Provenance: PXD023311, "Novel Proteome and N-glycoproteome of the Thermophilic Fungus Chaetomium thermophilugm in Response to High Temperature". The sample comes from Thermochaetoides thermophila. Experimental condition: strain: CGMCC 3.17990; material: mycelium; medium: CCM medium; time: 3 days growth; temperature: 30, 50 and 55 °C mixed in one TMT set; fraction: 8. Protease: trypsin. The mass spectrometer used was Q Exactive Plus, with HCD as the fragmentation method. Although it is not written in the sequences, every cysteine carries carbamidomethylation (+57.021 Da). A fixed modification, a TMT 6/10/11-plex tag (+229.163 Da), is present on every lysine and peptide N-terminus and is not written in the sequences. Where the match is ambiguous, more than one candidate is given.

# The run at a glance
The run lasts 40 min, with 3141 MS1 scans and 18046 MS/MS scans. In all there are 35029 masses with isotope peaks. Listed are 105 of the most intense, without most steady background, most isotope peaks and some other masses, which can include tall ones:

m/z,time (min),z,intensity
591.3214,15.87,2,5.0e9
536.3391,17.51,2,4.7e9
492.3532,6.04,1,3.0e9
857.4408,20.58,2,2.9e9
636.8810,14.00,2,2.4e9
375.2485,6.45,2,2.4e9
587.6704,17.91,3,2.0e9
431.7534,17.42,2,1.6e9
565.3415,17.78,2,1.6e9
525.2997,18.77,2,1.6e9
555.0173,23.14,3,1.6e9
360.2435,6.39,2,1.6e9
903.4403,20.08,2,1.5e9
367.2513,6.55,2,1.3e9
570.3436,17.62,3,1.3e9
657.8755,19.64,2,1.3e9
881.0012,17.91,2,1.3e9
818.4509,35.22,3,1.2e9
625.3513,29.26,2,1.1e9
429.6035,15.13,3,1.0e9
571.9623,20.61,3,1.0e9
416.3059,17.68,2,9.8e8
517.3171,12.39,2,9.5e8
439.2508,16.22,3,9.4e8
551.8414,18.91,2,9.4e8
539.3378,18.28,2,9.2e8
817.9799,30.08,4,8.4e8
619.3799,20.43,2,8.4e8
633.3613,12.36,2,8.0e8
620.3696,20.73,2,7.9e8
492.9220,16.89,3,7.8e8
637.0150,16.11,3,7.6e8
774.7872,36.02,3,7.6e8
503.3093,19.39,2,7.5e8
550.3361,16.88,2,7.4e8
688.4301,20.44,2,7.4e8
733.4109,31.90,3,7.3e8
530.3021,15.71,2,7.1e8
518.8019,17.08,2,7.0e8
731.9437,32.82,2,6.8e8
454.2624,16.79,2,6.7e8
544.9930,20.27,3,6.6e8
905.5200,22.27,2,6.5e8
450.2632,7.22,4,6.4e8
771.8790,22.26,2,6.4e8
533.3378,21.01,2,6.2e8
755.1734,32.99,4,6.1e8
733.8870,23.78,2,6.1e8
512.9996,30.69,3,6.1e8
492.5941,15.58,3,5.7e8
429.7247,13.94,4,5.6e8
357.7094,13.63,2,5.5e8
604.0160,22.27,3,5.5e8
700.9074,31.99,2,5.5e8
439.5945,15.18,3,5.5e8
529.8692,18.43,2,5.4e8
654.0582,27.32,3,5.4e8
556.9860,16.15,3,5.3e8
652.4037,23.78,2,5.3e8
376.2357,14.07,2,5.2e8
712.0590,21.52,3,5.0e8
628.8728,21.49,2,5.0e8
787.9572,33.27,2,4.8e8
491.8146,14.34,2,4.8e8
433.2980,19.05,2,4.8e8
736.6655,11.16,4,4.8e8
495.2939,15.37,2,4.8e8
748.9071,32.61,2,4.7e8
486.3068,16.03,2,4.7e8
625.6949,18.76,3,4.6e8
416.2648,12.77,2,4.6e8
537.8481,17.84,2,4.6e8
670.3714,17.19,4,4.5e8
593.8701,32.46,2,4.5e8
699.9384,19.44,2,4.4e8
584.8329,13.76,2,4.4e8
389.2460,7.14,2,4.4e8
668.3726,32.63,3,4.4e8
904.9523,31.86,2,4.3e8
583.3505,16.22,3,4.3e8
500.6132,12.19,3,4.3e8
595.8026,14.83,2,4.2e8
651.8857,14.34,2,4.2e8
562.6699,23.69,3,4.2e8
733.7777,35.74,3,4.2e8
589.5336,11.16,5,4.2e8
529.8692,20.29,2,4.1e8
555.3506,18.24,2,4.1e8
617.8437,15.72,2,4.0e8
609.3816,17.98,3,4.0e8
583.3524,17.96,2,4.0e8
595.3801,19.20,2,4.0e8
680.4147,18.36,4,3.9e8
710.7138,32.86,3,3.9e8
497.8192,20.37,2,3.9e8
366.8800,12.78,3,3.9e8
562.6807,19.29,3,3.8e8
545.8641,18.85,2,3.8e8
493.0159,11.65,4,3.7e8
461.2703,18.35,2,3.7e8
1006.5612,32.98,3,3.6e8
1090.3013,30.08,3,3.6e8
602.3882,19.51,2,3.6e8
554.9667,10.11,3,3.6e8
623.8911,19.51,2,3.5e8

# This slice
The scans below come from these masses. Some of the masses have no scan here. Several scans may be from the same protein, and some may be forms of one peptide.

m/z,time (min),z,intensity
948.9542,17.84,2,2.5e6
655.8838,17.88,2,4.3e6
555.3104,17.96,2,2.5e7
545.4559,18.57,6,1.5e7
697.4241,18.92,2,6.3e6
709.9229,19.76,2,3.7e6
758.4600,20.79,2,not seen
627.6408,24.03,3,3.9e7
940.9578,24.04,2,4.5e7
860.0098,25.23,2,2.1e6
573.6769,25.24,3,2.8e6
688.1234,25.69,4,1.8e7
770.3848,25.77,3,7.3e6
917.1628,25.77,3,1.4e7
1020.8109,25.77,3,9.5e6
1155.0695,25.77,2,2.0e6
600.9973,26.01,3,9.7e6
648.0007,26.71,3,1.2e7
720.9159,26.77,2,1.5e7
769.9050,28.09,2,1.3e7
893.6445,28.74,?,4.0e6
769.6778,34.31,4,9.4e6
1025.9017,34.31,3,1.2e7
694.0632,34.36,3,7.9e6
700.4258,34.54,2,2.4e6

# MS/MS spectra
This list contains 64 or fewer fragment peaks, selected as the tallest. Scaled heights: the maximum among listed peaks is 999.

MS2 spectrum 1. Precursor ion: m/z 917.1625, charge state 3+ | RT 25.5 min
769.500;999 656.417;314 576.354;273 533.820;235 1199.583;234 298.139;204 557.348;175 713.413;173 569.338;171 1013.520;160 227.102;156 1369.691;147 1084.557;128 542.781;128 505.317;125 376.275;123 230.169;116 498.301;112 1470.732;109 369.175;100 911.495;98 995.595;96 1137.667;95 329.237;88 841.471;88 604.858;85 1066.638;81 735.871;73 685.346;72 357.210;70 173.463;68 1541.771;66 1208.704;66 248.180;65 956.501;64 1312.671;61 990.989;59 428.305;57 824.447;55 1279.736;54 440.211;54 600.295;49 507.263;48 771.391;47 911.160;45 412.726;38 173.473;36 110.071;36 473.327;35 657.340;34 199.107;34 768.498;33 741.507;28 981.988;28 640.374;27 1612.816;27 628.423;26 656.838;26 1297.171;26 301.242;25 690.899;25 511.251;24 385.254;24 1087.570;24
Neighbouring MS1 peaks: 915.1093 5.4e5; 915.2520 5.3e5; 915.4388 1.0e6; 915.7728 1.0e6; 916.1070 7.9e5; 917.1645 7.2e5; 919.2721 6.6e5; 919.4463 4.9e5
Likeliest peptide: VVEVLPEAAAATGIDAGDQHAEK (confident, 99%)
Peaks accounted for:
110.071 → immonium H
199.107 → internal PE-CO
227.102 → internal PE
230.169 → intact tag
298.139 → internal PEA
301.242 → a1
329.237 → b1
357.210 → y4++
369.175 → internal PEAA
376.275 → y1
412.726 → y5-NH3++
428.305 → b2
440.211 → internal PEAAA
505.317 → y2
507.263 → y7++
511.251 → internal PEAAAA
542.781 → y8++
557.348 → b3
576.354 → y3
600.295 → y9++
628.423 → a4
656.417 → b4
656.838 → y10++
657.340 → y10++ iso1
685.346 → y11++
713.413 → y4
735.871 → y12++
741.507 → a5
769.500 → b5
771.391 → y13++
824.447 → y5-NH3
841.471 → y5
911.160 → prec-H2O+++
911.495 → prec-NH3+++
956.501 → y6
981.988 → y18-H2O++
990.989 → y18++
995.595 → b7
1013.520 → y7
1066.638 → b8
1084.557 → y8
1087.570 → b20++
1137.667 → b9
1199.583 → y9
1208.704 → b10
1279.736 → b11
1312.671 → y10
1369.691 → y11
1470.732 → y12
1541.771 → y13
1612.816 → y14

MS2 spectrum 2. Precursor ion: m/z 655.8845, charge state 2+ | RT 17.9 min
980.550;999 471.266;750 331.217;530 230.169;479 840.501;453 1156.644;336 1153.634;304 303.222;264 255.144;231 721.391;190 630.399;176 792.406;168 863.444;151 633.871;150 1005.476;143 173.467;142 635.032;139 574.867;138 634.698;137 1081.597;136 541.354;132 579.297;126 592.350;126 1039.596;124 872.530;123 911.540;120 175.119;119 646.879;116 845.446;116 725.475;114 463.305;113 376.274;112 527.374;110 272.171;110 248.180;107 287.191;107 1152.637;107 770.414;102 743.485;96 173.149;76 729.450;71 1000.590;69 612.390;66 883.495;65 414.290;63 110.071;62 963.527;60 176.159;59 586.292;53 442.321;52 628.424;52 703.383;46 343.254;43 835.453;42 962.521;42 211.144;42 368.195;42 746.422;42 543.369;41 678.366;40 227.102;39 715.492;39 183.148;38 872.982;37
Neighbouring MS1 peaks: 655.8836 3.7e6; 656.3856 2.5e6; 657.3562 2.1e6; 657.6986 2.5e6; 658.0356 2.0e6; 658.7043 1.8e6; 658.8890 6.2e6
Likeliest peptide: TPLLADAQPR (confident, 99%)
Peaks accounted for:
175.119 → y1
183.148 → internal PL-CO
211.144 → internal PL
230.169 → intact tag
255.144 → y2-NH3
272.171 → y2
303.222 → a1
331.217 → b1
471.266 → y4
541.354 → b3
586.292 → y5
646.879 → prec-H2O++
725.475 → b5
770.414 → y7
840.501 → b6
883.495 → y8
911.540 → b7
963.527 → y9-NH3
980.550 → y9
1039.596 → b8

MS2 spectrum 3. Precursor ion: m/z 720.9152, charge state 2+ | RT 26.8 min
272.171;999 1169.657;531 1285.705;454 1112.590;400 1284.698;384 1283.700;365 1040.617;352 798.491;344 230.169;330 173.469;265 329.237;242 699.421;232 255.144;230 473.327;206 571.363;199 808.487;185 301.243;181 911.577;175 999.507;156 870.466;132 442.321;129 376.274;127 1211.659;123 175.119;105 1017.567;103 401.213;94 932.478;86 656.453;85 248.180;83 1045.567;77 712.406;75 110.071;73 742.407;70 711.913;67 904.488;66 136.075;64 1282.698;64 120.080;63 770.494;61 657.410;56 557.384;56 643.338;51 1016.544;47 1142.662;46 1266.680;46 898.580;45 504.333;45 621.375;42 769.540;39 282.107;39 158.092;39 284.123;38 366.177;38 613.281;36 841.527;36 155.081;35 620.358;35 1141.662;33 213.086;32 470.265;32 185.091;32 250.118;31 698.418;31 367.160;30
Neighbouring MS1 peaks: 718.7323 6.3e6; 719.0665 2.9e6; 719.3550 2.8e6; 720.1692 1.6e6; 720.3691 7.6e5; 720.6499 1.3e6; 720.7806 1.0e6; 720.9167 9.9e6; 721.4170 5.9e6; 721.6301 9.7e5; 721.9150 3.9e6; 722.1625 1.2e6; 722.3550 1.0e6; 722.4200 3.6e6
Likeliest peptide: VLEQVLEEPR (confident, 99%)
Peaks accounted for:
158.092 → y1-NH3
175.119 → y1
230.169 → intact tag
255.144 → y2-NH3
272.171 → y2
301.243 → a1
329.237 → b1
401.213 → y3
442.321 → b2
571.363 → b3
643.338 → y5
699.421 → b4
711.913 → prec-H2O++
712.406 → prec-NH3++
742.407 → y6
770.494 → a5
798.491 → b5
870.466 → y7
911.577 → b6
999.507 → y8
1040.617 → b7
1112.590 → y9
1141.662 → a8
1142.662 → a8 iso1
1169.657 → b8

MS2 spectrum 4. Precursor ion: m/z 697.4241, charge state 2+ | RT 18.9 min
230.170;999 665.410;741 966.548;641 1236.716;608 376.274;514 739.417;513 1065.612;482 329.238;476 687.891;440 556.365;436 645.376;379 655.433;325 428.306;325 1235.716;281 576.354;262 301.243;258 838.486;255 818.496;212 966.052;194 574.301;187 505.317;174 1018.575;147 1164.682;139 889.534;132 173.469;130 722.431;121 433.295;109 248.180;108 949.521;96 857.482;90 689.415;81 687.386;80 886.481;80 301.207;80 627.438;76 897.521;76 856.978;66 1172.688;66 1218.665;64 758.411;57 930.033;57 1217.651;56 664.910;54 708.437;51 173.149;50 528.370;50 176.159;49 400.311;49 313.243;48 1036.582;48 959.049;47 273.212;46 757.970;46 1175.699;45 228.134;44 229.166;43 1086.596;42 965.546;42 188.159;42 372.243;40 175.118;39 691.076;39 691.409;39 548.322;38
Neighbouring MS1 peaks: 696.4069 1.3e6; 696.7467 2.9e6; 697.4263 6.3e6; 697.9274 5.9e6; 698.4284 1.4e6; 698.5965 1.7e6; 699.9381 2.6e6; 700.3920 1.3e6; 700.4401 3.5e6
Likeliest peptide: VVQVYAEK (confident, 99%)
Peaks accounted for:
228.134 → internal VQ
230.170 → intact tag
301.243 → a1
329.238 → b1
376.274 → y1
400.311 → a2
428.306 → b2
505.317 → y2
528.370 → a3
556.365 → b3
576.354 → y3
627.438 → a4
655.433 → b4
739.417 → y4
818.496 → b5
838.486 → y5
889.534 → b6
949.521 → y6-NH3
966.548 → y6
1018.575 → b7
1065.612 → y7

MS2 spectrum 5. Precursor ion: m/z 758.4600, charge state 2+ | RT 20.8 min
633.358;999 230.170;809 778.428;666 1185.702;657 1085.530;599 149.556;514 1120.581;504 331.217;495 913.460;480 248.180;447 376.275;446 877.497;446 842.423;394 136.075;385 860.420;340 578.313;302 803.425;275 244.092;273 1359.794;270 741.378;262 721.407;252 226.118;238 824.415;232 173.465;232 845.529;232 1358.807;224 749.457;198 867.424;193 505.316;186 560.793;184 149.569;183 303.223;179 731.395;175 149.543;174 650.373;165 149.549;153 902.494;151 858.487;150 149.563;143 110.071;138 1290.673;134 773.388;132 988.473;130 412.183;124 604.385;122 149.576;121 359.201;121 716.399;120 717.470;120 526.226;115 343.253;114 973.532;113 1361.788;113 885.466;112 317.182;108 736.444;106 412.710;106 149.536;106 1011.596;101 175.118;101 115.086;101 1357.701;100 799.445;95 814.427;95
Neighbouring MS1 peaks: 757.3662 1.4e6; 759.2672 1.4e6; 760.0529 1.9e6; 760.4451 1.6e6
Likeliest peptide: TPSGVGALVEK (confident, 99%)
Peaks accounted for:
230.170 → intact tag
303.223 → a1
331.217 → b1
376.275 → y1
505.316 → y2
604.385 → y3
717.470 → y4
749.457 → prec-H2O++
799.445 → b7
845.529 → y6
1011.596 → b9
1185.702 → y10

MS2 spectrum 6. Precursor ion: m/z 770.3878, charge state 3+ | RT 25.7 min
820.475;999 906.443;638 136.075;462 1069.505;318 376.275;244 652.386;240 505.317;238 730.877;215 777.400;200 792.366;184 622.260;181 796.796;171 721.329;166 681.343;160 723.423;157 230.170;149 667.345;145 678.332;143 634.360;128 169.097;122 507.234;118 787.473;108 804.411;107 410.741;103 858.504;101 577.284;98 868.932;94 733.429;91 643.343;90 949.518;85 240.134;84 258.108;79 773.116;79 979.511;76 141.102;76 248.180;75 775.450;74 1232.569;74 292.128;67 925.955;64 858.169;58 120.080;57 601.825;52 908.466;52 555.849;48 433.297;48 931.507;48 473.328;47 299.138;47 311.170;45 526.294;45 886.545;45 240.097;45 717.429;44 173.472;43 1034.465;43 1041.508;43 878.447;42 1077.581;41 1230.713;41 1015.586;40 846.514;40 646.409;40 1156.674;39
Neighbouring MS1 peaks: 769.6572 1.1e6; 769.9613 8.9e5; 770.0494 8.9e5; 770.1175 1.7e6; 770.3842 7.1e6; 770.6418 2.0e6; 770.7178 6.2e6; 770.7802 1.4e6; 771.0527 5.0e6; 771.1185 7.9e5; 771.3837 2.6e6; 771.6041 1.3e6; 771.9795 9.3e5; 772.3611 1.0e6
Likeliest peptide: MTDTVEYYQEPAFEK (probable, 90%)
Peaks accounted for:
120.080 → immonium F
136.075 → immonium Y
141.102 → internal PA-CO
169.097 → internal PA
230.170 → intact tag
240.097 → internal QE-H2O
258.108 → internal QE
292.128 → internal YQ
376.275 → y1
410.741 → y5++
505.317 → y2
577.284 → b3
652.386 → y3
678.332 → b4
723.423 → y4
777.400 → b5
820.475 → y5
878.447 → a6
906.443 → b6
931.507 → y6-H2O
949.518 → y6
1041.508 → a7
1069.505 → b7
1077.581 → y7
1232.569 → b8

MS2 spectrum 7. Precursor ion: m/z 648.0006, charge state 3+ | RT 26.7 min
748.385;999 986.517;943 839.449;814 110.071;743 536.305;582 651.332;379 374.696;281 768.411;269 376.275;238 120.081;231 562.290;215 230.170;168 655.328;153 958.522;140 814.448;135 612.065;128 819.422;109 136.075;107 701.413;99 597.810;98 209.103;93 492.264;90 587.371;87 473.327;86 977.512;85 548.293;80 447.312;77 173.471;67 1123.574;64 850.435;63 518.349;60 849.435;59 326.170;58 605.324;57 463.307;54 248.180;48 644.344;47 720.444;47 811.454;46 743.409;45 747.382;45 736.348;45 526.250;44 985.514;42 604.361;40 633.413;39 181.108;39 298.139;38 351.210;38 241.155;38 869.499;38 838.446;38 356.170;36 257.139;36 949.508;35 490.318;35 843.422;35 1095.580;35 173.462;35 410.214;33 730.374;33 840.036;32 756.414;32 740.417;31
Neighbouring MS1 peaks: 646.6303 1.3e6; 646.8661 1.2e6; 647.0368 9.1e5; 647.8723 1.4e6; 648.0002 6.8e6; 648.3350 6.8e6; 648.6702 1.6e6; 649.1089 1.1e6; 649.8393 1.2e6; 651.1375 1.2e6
Likeliest peptide: FDYLAFHAPN(deam)CK (confident, 99%)
Peaks accounted for:
110.071 → immonium H
120.081 → immonium F
136.075 → immonium Y
181.108 → internal HA-CO
209.103 → internal HA
230.170 → intact tag
326.170 → y3++
356.170 → internal AFH
374.696 → y4++
376.275 → y1
410.214 → y5++
492.264 → b2
536.305 → y2
562.290 → b7++
597.810 → b8++
644.344 → y9++
651.332 → y3
655.328 → b3
730.374 → y4-H2O
740.417 → a4
748.385 → y4
768.411 → b4
811.454 → a5
819.422 → y5
839.449 → b5
958.522 → a6
986.517 → b6
1095.580 → a7
1123.574 → b7

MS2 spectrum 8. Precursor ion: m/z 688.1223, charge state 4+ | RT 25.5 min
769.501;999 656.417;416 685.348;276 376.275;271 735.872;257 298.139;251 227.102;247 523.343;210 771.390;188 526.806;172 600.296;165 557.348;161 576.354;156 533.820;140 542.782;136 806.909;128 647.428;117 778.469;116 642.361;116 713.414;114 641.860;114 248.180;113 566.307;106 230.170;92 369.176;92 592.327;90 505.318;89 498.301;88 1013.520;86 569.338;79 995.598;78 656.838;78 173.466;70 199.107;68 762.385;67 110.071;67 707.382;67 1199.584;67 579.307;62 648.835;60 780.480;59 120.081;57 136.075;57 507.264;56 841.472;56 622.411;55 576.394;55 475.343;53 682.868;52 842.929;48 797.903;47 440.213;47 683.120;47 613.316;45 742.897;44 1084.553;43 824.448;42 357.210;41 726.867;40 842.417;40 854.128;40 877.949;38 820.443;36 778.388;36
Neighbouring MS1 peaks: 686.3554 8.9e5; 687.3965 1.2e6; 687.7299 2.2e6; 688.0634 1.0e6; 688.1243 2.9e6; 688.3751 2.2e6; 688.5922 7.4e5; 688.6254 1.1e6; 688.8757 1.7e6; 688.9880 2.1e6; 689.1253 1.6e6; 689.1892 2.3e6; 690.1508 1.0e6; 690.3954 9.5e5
Same neutral mass as scan 1, at another charge and at about the same time. Recurring here: scan 1's y8, y8++, y9, y9++, y10++, y11++, y12++ and y13++.
Likeliest peptide: VVEVLPEAAAATGIDAGDQHAEK (confident, 99%)
Peaks accounted for:
110.071 → immonium H
199.107 → internal PE-CO
227.102 → internal PE
230.170 → intact tag
298.139 → internal PEA
357.210 → y4++
369.176 → internal PEAA
376.275 → y1
440.213 → internal PEAAA
505.318 → y2
507.264 → y7++
542.782 → y8++
557.348 → b3
576.354 → y3
600.296 → y9++
656.417 → b4
656.838 → y10++
685.348 → y11++
713.414 → y4
726.867 → y12-H2O++
735.872 → y12++
762.385 → y13-H2O++
769.501 → b5
771.390 → y13++
797.903 → y14-H2O++
806.909 → y14++
824.448 → y5-NH3
841.472 → y5
877.949 → y16++
995.598 → b7
1013.520 → y7
1084.553 → y8
1199.584 → y9

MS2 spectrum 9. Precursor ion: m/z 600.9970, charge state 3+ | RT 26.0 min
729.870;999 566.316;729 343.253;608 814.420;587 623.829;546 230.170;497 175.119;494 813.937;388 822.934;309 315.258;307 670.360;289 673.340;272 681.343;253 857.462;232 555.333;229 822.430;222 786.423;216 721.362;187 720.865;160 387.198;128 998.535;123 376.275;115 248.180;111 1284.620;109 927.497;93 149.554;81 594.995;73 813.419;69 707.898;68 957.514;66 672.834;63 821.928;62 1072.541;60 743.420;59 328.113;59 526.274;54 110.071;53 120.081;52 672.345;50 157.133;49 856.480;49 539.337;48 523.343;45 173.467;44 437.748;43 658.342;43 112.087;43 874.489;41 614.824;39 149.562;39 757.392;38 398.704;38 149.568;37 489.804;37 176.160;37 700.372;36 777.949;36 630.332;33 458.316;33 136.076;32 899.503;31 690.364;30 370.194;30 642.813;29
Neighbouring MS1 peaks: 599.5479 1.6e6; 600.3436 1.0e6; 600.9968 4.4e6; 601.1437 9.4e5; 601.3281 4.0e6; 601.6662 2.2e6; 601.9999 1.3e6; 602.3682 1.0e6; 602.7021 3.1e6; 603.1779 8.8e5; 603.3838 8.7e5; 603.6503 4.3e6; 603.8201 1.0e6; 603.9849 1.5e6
Likeliest peptide: LPN(deam)DSGIAIFRPDR (confident, 99%)
Peaks accounted for:
112.087 → immonium R-NH3
120.081 → immonium F
175.119 → y1
230.170 → intact tag
315.258 → a1
328.113 → internal PN(deam)D
343.253 → b1
387.198 → y3
437.748 → y7++
526.274 → y4-NH3
555.333 → b3
566.316 → y10++
594.995 → prec-H2O+++
614.824 → y11-H2O++
623.829 → y11++
670.360 → b4
672.834 → y12-NH3++
673.340 → y5-NH3
681.343 → y12++
690.364 → y5
707.898 → b11++
720.865 → y13-H2O++
721.362 → y13-NH3++
729.870 → y13++
757.392 → b5
786.423 → y6-NH3
813.937 → b13++
814.420 → b6
856.480 → y7-H2O
857.462 → y7-NH3
874.489 → y7
899.503 → a7
927.497 → b7
998.535 → b8

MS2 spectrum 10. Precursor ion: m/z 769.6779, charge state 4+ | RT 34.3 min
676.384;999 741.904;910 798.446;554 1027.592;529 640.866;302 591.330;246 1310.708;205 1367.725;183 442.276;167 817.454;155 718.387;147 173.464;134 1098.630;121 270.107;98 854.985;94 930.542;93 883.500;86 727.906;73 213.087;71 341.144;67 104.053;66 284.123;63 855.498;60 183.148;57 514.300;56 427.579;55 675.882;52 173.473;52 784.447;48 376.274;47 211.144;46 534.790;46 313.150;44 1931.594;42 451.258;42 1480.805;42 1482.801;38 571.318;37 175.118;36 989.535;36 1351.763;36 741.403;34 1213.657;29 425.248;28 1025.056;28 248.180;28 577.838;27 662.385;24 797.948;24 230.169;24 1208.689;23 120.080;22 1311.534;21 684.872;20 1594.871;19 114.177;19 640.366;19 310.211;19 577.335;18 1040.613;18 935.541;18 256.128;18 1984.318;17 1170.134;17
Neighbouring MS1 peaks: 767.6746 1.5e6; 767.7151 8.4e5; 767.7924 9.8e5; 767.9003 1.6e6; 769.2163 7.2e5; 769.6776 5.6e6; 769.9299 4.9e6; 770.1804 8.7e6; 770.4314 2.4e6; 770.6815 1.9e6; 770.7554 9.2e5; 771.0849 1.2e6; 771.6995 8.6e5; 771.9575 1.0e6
Likeliest peptide: GNARPTGGAGIVAMLIGPDAPIVFEPGLR (confident, 99%)
Peaks accounted for:
104.053 → immonium M
120.080 → immonium F
175.118 → y1
183.148 → internal PI-CO
211.144 → internal PI
213.087 → internal PD
230.169 → intact tag
256.128 → internal PTG
270.107 → internal GPD
284.123 → internal PDA
310.211 → internal PIV
313.150 → internal PTGG
341.144 → internal GPDA
425.248 → y4-NH3
442.276 → y4
514.300 → y9++
534.790 → b10++
571.318 → y5
591.330 → b11++
640.866 → b12++
676.384 → b13++
718.387 → y6
741.904 → b14++
798.446 → b15++
817.454 → y7
854.985 → b16++
855.498 → a7
883.500 → b7
930.542 → y8
989.535 → b19++
1025.056 → b20++
1027.592 → y9
1098.630 → y10
1213.657 → y11
1310.708 → y12
1351.763 → b13
1367.725 → y13
1480.805 → y14
1482.801 → b14

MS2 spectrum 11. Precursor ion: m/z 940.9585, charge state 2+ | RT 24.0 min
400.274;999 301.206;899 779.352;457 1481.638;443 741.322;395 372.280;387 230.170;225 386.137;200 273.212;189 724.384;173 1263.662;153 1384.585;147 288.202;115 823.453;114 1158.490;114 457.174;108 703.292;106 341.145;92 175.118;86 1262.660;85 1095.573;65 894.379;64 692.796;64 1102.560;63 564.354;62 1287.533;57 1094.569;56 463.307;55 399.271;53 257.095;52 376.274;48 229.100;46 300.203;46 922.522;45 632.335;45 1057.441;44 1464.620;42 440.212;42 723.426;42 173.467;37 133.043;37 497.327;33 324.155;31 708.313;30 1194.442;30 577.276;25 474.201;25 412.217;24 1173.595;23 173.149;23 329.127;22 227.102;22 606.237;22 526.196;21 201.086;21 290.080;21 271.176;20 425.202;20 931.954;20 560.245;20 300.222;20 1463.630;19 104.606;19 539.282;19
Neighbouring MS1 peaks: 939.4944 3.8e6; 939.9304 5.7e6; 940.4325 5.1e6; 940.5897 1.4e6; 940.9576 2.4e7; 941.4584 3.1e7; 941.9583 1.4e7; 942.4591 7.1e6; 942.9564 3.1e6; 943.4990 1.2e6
Likeliest peptide: AVPPETYDAMCELR (confident, 99%)
Peaks accounted for:
133.043 → immonium C(cam)
175.118 → y1
227.102 → internal PE
230.170 → intact tag
271.176 → y2-NH3
273.212 → a1
288.202 → y2
290.080 → internal CE
301.206 → b1
324.155 → internal PPE
372.280 → a2
400.274 → b2
425.202 → internal PPET
497.327 → b3
560.245 → y4-NH3
577.276 → y4
606.237 → internal PETYD
692.796 → y11++
703.292 → internal PPETYD
708.313 → y5
723.426 → b5
741.322 → y12++
779.352 → y6
894.379 → y7
931.954 → prec-H2O++
1057.441 → y8
1102.560 → b8
1158.490 → y9
1173.595 → b9
1287.533 → y10
1384.585 → y11
1463.630 → y12-H2O
1464.620 → y12-NH3
1481.638 → y12

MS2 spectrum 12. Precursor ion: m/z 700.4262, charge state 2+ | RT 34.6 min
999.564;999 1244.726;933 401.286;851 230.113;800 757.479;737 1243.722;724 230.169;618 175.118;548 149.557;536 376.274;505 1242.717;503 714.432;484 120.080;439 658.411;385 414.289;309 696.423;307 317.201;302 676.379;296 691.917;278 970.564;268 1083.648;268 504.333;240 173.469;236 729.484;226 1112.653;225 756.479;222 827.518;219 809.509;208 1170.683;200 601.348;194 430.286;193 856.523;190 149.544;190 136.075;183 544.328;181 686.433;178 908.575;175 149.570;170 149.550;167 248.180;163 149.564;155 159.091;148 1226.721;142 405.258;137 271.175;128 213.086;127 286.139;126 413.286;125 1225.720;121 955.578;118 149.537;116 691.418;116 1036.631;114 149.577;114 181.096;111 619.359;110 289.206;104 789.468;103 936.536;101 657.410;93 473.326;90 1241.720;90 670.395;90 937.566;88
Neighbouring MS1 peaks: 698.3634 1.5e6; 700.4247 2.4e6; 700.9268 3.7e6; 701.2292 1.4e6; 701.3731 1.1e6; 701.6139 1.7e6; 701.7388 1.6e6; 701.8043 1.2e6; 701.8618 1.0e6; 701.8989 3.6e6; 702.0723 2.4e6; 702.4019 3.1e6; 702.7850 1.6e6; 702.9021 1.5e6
Likeliest peptide: SLNGLIGDLLR (confident, 99%)
Peaks accounted for:
175.118 → y1
230.169 → intact tag
271.175 → y2-NH3
286.139 → internal IGD
289.206 → a1
317.201 → b1
401.286 → y3
430.286 → b2
544.328 → b3
601.348 → b4
686.433 → a5
691.418 → prec-H2O++
691.917 → prec-NH3++
696.423 → b5-H2O
714.432 → b5
809.509 → b6-H2O
827.518 → b6
856.523 → y8
970.564 → y9
999.564 → b8
1083.648 → y10
1112.653 → b9

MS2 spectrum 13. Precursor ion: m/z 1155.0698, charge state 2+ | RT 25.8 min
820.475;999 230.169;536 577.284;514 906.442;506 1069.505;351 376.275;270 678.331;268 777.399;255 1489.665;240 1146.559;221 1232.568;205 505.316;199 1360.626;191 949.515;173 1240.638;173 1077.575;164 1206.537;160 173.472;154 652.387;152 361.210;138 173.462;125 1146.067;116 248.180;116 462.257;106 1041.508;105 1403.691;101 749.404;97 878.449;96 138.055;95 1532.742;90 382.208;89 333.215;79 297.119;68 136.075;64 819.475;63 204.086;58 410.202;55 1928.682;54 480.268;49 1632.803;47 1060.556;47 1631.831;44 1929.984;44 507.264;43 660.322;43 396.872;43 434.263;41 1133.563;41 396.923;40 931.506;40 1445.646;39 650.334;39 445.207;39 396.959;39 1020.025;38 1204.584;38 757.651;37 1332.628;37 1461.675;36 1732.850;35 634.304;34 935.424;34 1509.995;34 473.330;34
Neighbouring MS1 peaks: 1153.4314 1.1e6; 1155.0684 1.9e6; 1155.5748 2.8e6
The same neutral mass as scan 6, in a different charge state and at about the same time. Recurring here: that scan's b7, b8, y1, y2, y3, y5, y6 and y7.
Likeliest peptide: MTDTVEYYQEPAFEK (confident, 99%)
Peaks accounted for:
136.075 → immonium Y
230.169 → intact tag
333.215 → a1
361.210 → b1
376.275 → y1
434.263 → a2
445.207 → internal EPAF
462.257 → b2
505.316 → y2
577.284 → b3
650.334 → a4
652.387 → y3
660.322 → b4-H2O
678.331 → b4
749.404 → a5
777.399 → b5
820.475 → y5
878.449 → a6
906.442 → b6
931.506 → y6-H2O
949.515 → y6
1041.508 → a7
1060.556 → y7-NH3
1069.505 → b7
1077.575 → y7
1146.067 → prec-H2O++
1146.559 → prec-NH3++
1232.568 → b8
1240.638 → y8
1332.628 → a9
1360.626 → b9
1403.691 → y9
1461.675 → a10
1489.665 → b10
1532.742 → y10
1732.850 → y12

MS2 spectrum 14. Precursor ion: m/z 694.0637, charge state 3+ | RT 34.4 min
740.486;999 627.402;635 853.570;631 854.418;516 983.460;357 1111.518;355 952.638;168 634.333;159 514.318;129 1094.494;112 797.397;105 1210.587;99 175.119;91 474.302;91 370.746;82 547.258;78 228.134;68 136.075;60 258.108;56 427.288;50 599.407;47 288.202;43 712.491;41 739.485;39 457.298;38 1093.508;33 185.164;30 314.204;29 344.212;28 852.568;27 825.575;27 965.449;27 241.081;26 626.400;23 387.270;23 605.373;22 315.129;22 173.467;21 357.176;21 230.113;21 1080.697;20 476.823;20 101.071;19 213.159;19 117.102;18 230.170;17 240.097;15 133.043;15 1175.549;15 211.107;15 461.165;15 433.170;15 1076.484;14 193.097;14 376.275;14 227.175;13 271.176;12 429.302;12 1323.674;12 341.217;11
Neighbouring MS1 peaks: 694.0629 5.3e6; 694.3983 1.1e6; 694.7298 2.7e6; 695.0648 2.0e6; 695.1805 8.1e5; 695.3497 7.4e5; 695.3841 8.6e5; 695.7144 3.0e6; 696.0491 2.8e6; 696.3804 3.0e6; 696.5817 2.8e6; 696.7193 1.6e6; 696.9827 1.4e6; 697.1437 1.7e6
Likeliest peptide: no peptide assigned

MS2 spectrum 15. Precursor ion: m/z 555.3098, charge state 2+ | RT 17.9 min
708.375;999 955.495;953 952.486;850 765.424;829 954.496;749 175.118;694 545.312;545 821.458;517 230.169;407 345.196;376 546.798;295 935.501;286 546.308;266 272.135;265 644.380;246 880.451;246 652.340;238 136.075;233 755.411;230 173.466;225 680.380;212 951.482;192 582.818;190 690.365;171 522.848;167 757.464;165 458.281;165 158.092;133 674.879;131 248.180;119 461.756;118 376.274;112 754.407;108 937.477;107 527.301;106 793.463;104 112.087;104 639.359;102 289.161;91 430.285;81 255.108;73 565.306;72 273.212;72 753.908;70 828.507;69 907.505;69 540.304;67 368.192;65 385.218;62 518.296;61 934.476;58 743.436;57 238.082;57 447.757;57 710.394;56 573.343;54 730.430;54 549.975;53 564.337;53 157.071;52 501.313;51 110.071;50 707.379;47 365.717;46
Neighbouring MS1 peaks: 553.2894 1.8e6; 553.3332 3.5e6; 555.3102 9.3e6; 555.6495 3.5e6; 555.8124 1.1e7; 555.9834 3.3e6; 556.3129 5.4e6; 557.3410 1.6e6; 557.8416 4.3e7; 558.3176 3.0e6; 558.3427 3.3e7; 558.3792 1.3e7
Likeliest peptide: DLSYLNR (confident, 99%)
Peaks accounted for:
112.087 → immonium R-NH3
136.075 → immonium Y
158.092 → y1-NH3
175.118 → y1
230.169 → intact tag
272.135 → y2-NH3
289.161 → y2
345.196 → b1
385.218 → y3-NH3
430.285 → a2
458.281 → b2
527.301 → b3-H2O
545.312 → b3
546.308 → prec-H2O++
546.798 → prec-NH3++
565.306 → y4
652.340 → y5
680.380 → a4
690.365 → b4-H2O
708.375 → b4
765.424 → y6
793.463 → a5
821.458 → b5
907.505 → a6
935.501 → b6

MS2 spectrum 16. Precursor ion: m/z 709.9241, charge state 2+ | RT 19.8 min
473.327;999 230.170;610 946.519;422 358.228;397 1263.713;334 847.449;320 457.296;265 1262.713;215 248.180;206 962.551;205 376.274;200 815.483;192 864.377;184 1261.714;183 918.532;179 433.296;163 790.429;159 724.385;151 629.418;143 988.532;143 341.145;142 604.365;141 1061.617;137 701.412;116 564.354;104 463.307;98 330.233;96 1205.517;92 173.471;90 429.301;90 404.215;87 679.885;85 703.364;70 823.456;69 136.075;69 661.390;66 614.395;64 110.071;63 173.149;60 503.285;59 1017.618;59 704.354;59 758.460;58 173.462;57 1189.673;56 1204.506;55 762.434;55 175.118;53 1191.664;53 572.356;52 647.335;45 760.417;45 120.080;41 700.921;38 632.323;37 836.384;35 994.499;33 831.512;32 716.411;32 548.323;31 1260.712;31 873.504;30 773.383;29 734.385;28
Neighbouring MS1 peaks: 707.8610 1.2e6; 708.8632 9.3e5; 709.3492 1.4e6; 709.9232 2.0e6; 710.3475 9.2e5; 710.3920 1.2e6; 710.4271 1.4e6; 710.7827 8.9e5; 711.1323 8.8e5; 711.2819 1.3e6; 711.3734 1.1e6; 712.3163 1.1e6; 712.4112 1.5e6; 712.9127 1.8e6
Likeliest peptide: QVFGEGVPK (confident, 99%)
Peaks accounted for:
120.080 → immonium F
230.170 → intact tag
330.233 → a1
358.228 → b1
376.274 → y1
429.301 → a2
457.296 → b2
473.327 → y2
604.365 → b3
629.418 → y4
661.390 → b4
700.921 → prec-H2O++
701.412 → prec-NH3++
758.460 → y5
762.434 → a5
790.429 → b5
815.483 → y6
847.449 → b6
946.519 → b7
962.551 → y7
1061.617 → y8

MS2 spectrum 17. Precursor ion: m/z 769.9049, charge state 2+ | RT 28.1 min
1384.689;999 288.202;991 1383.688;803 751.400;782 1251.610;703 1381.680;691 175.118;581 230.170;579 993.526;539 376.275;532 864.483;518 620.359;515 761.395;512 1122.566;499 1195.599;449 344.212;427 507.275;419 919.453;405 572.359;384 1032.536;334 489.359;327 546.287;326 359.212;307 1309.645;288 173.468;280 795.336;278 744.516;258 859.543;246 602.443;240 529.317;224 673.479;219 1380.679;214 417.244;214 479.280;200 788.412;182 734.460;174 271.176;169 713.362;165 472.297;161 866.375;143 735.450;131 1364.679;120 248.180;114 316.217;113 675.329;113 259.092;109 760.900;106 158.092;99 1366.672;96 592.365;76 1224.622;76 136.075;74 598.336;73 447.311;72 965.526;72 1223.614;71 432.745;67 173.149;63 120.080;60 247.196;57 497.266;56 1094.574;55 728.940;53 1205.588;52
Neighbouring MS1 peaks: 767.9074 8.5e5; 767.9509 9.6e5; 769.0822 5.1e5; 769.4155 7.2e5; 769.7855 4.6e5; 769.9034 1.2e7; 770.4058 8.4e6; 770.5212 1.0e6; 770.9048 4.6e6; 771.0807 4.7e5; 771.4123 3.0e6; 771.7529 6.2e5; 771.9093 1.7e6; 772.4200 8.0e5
Likeliest peptide: NYLMLEEEIR (confident, 99%)
Peaks accounted for:
136.075 → immonium Y
158.092 → y1-NH3
175.118 → y1
230.170 → intact tag
259.092 → internal EE
271.176 → y2-NH3
288.202 → y2
316.217 → a1
344.212 → b1
417.244 → y3
479.280 → a2
507.275 → b2
546.287 → y4
592.365 → a3
620.359 → b3
675.329 → y5
751.400 → b4
760.900 → prec-H2O++
761.395 → prec-NH3++
788.412 → y6
864.483 → b5
919.453 → y7
965.526 → a6
993.526 → b6
1032.536 → y8
1094.574 → a7
1122.566 → b7
1195.599 → y9
1223.614 → a8
1224.622 → a8 iso1
1251.610 → b8

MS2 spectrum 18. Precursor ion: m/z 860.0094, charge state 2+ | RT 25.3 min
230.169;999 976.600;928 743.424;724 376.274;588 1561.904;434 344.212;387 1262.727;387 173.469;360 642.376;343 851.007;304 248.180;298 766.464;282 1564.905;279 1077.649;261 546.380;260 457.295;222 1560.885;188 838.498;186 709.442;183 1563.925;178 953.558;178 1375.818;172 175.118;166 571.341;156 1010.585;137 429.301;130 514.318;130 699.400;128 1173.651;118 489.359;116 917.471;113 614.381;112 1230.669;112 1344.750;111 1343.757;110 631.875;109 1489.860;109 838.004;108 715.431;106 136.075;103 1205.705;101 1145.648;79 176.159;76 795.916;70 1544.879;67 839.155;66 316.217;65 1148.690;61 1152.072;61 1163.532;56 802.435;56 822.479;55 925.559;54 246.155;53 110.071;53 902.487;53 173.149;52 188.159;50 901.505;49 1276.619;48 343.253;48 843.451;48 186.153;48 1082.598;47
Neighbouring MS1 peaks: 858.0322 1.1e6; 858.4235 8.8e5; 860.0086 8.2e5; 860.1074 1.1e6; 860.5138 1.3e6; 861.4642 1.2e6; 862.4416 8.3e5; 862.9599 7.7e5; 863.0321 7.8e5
Likeliest peptide: NLGGATPLGYGLK (confident, 99%)
Peaks accounted for:
136.075 → immonium Y
230.169 → intact tag
316.217 → a1
344.212 → b1
376.274 → y1
429.301 → a2
457.295 → b2
489.359 → y2
514.318 → b3
546.380 → y3
571.341 → b4
614.381 → a5
631.875 → y11++
642.376 → b5
709.442 → y4
715.431 → a6
743.424 → b6
766.464 → y5
851.007 → prec-H2O++
925.559 → a8
953.558 → b8
976.600 → y7
1010.585 → b9
1077.649 → y8
1145.648 → a10
1148.690 → y9
1173.651 → b10
1205.705 → y10
1230.669 → b11
1262.727 → y11
1343.757 → b12
1344.750 → b12 iso1
1375.818 → y12

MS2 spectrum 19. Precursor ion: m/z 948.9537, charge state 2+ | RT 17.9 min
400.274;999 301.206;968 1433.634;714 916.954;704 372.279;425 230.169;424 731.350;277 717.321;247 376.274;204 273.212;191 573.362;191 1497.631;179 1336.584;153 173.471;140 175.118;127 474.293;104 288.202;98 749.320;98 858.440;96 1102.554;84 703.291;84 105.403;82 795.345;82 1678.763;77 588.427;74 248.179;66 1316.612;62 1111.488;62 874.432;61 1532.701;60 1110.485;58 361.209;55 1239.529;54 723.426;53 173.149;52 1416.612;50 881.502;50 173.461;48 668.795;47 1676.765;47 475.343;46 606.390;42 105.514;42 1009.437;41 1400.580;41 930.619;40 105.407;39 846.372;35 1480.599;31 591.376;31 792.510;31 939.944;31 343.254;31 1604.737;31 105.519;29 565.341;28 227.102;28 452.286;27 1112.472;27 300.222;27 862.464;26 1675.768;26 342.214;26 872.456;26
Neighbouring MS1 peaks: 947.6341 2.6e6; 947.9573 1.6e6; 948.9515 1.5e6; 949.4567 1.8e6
Compared with scan 11, this peptide measures about 15.99 Da heavier. The peaks in common include that scan's b1, b2, b5, b8, y1 and y2. Moved by the same mass, divided by the ion's charge: that scan's y6 to 795.345, y11 to 1400.580, y12 to 1497.631, y12++ to 749.320.
Likeliest peptide: AVPPETYDAM(ox)CELR (confident, 99%)
Peaks accounted for:
175.118 → y1
227.102 → internal PE
230.169 → intact tag
273.212 → a1
288.202 → y2
301.206 → b1
372.279 → a2
400.274 → b2
703.291 → internal PPETYD
717.321 → y12-CH4SO++
723.426 → b5
731.350 → y6-CH4SO
749.320 → y12++
795.345 → y6
846.372 → y7-CH4SO
916.954 → prec-CH4SO++
939.944 → prec-H2O++
1009.437 → y8-CH4SO
1102.554 → b8
1110.485 → y9-CH4SO
1111.488 → y9-CH4SO iso1
1239.529 → y10-CH4SO
1336.584 → y11-CH4SO
1400.580 → y11
1433.634 → y12-CH4SO
1480.599 → y12-NH3
1497.631 → y12
1532.701 → y13-CH4SO

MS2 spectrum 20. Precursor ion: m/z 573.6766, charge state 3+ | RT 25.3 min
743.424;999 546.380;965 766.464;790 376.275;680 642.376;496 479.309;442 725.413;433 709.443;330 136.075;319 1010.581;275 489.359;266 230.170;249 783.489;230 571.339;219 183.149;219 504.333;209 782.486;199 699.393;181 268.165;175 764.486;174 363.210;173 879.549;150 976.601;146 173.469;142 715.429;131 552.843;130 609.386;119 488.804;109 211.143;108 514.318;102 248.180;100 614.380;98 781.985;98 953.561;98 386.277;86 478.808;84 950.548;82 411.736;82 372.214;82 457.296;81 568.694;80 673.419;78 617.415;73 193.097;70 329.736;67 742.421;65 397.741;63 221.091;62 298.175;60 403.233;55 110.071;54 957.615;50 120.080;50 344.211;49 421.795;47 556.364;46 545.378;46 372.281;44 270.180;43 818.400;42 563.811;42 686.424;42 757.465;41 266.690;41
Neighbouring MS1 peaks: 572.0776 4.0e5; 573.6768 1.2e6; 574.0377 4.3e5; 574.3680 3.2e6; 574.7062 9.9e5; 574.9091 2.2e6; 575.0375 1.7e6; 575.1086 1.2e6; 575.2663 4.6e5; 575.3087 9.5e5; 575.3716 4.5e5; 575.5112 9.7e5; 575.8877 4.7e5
Same neutral mass as scan 18, at another charge and at about the same time. Shared peaks include scan 18's b8, b9, y1, y2, y3, y4, y5 and y7.
Likeliest peptide: NLGGATPLGYGLK (confident, 99%)
Peaks accounted for:
136.075 → immonium Y
183.149 → internal PL-CO
193.097 → internal GY-CO
211.143 → internal PL
221.091 → internal GY
230.170 → intact tag
268.165 → internal PLG
344.211 → b1
376.275 → y1
457.296 → b2
488.804 → y7++
489.359 → y2
514.318 → b3
546.380 → y3
571.339 → b4
614.380 → a5
642.376 → b5
709.443 → y4
715.429 → a6
725.413 → b6-H2O
743.424 → b6
766.464 → y5
879.549 → y6
953.561 → b8
976.601 → y7
1010.581 → b9

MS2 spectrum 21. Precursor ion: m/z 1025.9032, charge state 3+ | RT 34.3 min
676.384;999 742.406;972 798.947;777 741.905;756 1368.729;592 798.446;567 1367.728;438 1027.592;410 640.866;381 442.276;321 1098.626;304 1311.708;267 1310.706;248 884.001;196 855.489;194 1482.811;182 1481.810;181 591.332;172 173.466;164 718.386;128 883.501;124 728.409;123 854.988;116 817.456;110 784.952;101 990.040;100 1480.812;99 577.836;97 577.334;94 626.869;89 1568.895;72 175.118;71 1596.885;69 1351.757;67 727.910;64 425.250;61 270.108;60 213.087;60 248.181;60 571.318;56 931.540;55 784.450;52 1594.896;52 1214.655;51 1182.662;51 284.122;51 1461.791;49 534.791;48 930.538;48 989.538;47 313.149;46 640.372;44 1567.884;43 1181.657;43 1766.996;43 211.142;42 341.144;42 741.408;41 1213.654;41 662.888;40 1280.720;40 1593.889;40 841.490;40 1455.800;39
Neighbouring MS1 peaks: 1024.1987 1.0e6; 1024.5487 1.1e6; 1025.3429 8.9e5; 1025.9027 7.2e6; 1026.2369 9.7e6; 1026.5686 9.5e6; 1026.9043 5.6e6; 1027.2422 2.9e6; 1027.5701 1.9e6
Same neutral mass as scan 10, at another charge and at about the same time. Shared peaks include that scan's y7, y8, y9, y10, y11, y12, y13 and y14.
Likeliest peptide: GNARPTGGAGIVAMLIGPDAPIVFEPGLR (confident, 99%)
Peaks accounted for:
175.118 → y1
211.142 → internal PI
213.087 → internal PD
270.108 → internal GPD
284.122 → internal PDA
313.149 → internal PTGG
341.144 → internal GPDA
425.250 → y4-NH3
442.276 → y4
534.791 → b10++
571.318 → y5
591.332 → b11++
640.866 → b12++
676.384 → b13++
718.386 → y6
741.905 → b14++
742.406 → b14++ iso1
798.446 → b15++
798.947 → b15++ iso1
817.456 → y7
854.988 → b16++
855.489 → b16++ iso1
930.538 → y8
931.540 → y8 iso1
989.538 → b19++
990.040 → b19++ iso1
1027.592 → y9
1098.626 → y10
1181.657 → b11
1182.662 → b11 iso1
1213.654 → y11
1214.655 → y11 iso1
1280.720 → b12
1310.706 → y12
1311.708 → y12 iso1
1351.757 → b13
1367.728 → y13
1368.729 → y13 iso1
1480.812 → y14
1482.811 → b14
1593.889 → y15
1594.896 → y15 iso1

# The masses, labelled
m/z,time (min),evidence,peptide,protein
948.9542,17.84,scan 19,AVPPETYDAM(ox)CELR,Hydroxymethylglutaryl-CoA synthase (G0S8X1)
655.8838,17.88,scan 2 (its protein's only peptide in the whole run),TPLLADAQPR,Alkaline phosphatase (G0S6W0) (rests on one peptide)
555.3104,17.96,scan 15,DLSYLNR,Mitochondrial import inner membrane translocase subunit TIM50 (G0SI68)
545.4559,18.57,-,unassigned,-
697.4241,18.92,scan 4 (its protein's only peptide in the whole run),VVQVYAEK,"Cytochrome c oxidase assembly protein COX20, mitochondrial (G0S2Y6) (rests on one peptide)"
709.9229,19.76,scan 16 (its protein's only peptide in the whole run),QVFGEGVPK,Uncharacterized protein (G0S5P9) (rests on one peptide)
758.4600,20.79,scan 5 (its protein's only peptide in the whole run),TPSGVGALVEK,BHLH domain-containing protein (G0S719) (rests on one peptide)
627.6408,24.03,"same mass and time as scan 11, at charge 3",AVPPETYDAMCELR,Hydroxymethylglutaryl-CoA synthase (G0S8X1)
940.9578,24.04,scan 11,AVPPETYDAMCELR,Hydroxymethylglutaryl-CoA synthase (G0S8X1)
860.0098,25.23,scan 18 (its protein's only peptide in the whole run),NLGGATPLGYGLK,SSCRP protein (G0S4C1) (rests on one peptide)
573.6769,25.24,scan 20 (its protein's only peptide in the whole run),NLGGATPLGYGLK,SSCRP protein (G0S4C1) (rests on one peptide)
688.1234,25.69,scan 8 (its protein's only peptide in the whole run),VVEVLPEAAAATGIDAGDQHAEK,Ribosomal protein L9 domain-containing protein (G0S0J9) (rests on one peptide)
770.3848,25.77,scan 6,MTDTVEYYQEPAFEK,Mitochondrial import inner membrane translocase subunit TIM50 (G0SI68)
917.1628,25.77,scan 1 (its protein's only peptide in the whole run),VVEVLPEAAAATGIDAGDQHAEK,Ribosomal protein L9 domain-containing protein (G0S0J9) (rests on one peptide)
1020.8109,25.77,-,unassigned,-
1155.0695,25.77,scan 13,MTDTVEYYQEPAFEK,Mitochondrial import inner membrane translocase subunit TIM50 (G0SI68)
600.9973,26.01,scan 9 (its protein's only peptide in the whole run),LPN(deam)DSGIAIFRPDR,Branched-chain amino acid aminotransferase-like protein (G0SC31) (rests on one peptide)
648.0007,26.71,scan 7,FDYLAFHAPN(deam)CK,Hydroxymethylglutaryl-CoA synthase (G0S8X1)
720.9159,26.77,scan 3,VLEQVLEEPR,Putative oxysterol-binding protein (G0S1U9)
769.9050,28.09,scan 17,NYLMLEEEIR,Mitochondrial import inner membrane translocase subunit TIM50 (G0SI68)
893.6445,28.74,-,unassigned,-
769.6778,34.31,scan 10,GNARPTGGAGIVAMLIGPDAPIVFEPGLR,Hydroxymethylglutaryl-CoA synthase (G0S8X1)
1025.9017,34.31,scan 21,GNARPTGGAGIVAMLIGPDAPIVFEPGLR,Hydroxymethylglutaryl-CoA synthase (G0S8X1)
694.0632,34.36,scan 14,unassigned,-
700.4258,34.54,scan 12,SLNGLIGDLLR,Putative oxysterol-binding protein (G0S1U9)

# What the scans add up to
- Scans 3 and 12: 2 peptides of Putative oxysterol-binding protein (CTHT_0014900, G0S1U9, Chaetomium thermophilum). These scans cover residues 266-275 and 647-657 of its 1244 residues.
- Scans 6, 13, 15 and 17: 3 peptides of Mitochondrial import inner membrane translocase subunit TIM50 (CTHT_0074700, G0SI68, Chaetomium thermophilum). These scans cover residues 207-221, 319-325 and 467-476 of its 525 residues.
- Scans 7, 10, 11, 19 and 21: 3 peptides of Hydroxymethylglutaryl-CoA synthase (CTHT_0043740, G0S8X1, Chaetomium thermophilum). These scans cover residues 180-208, 280-291 and 430-443 of its 483 residues.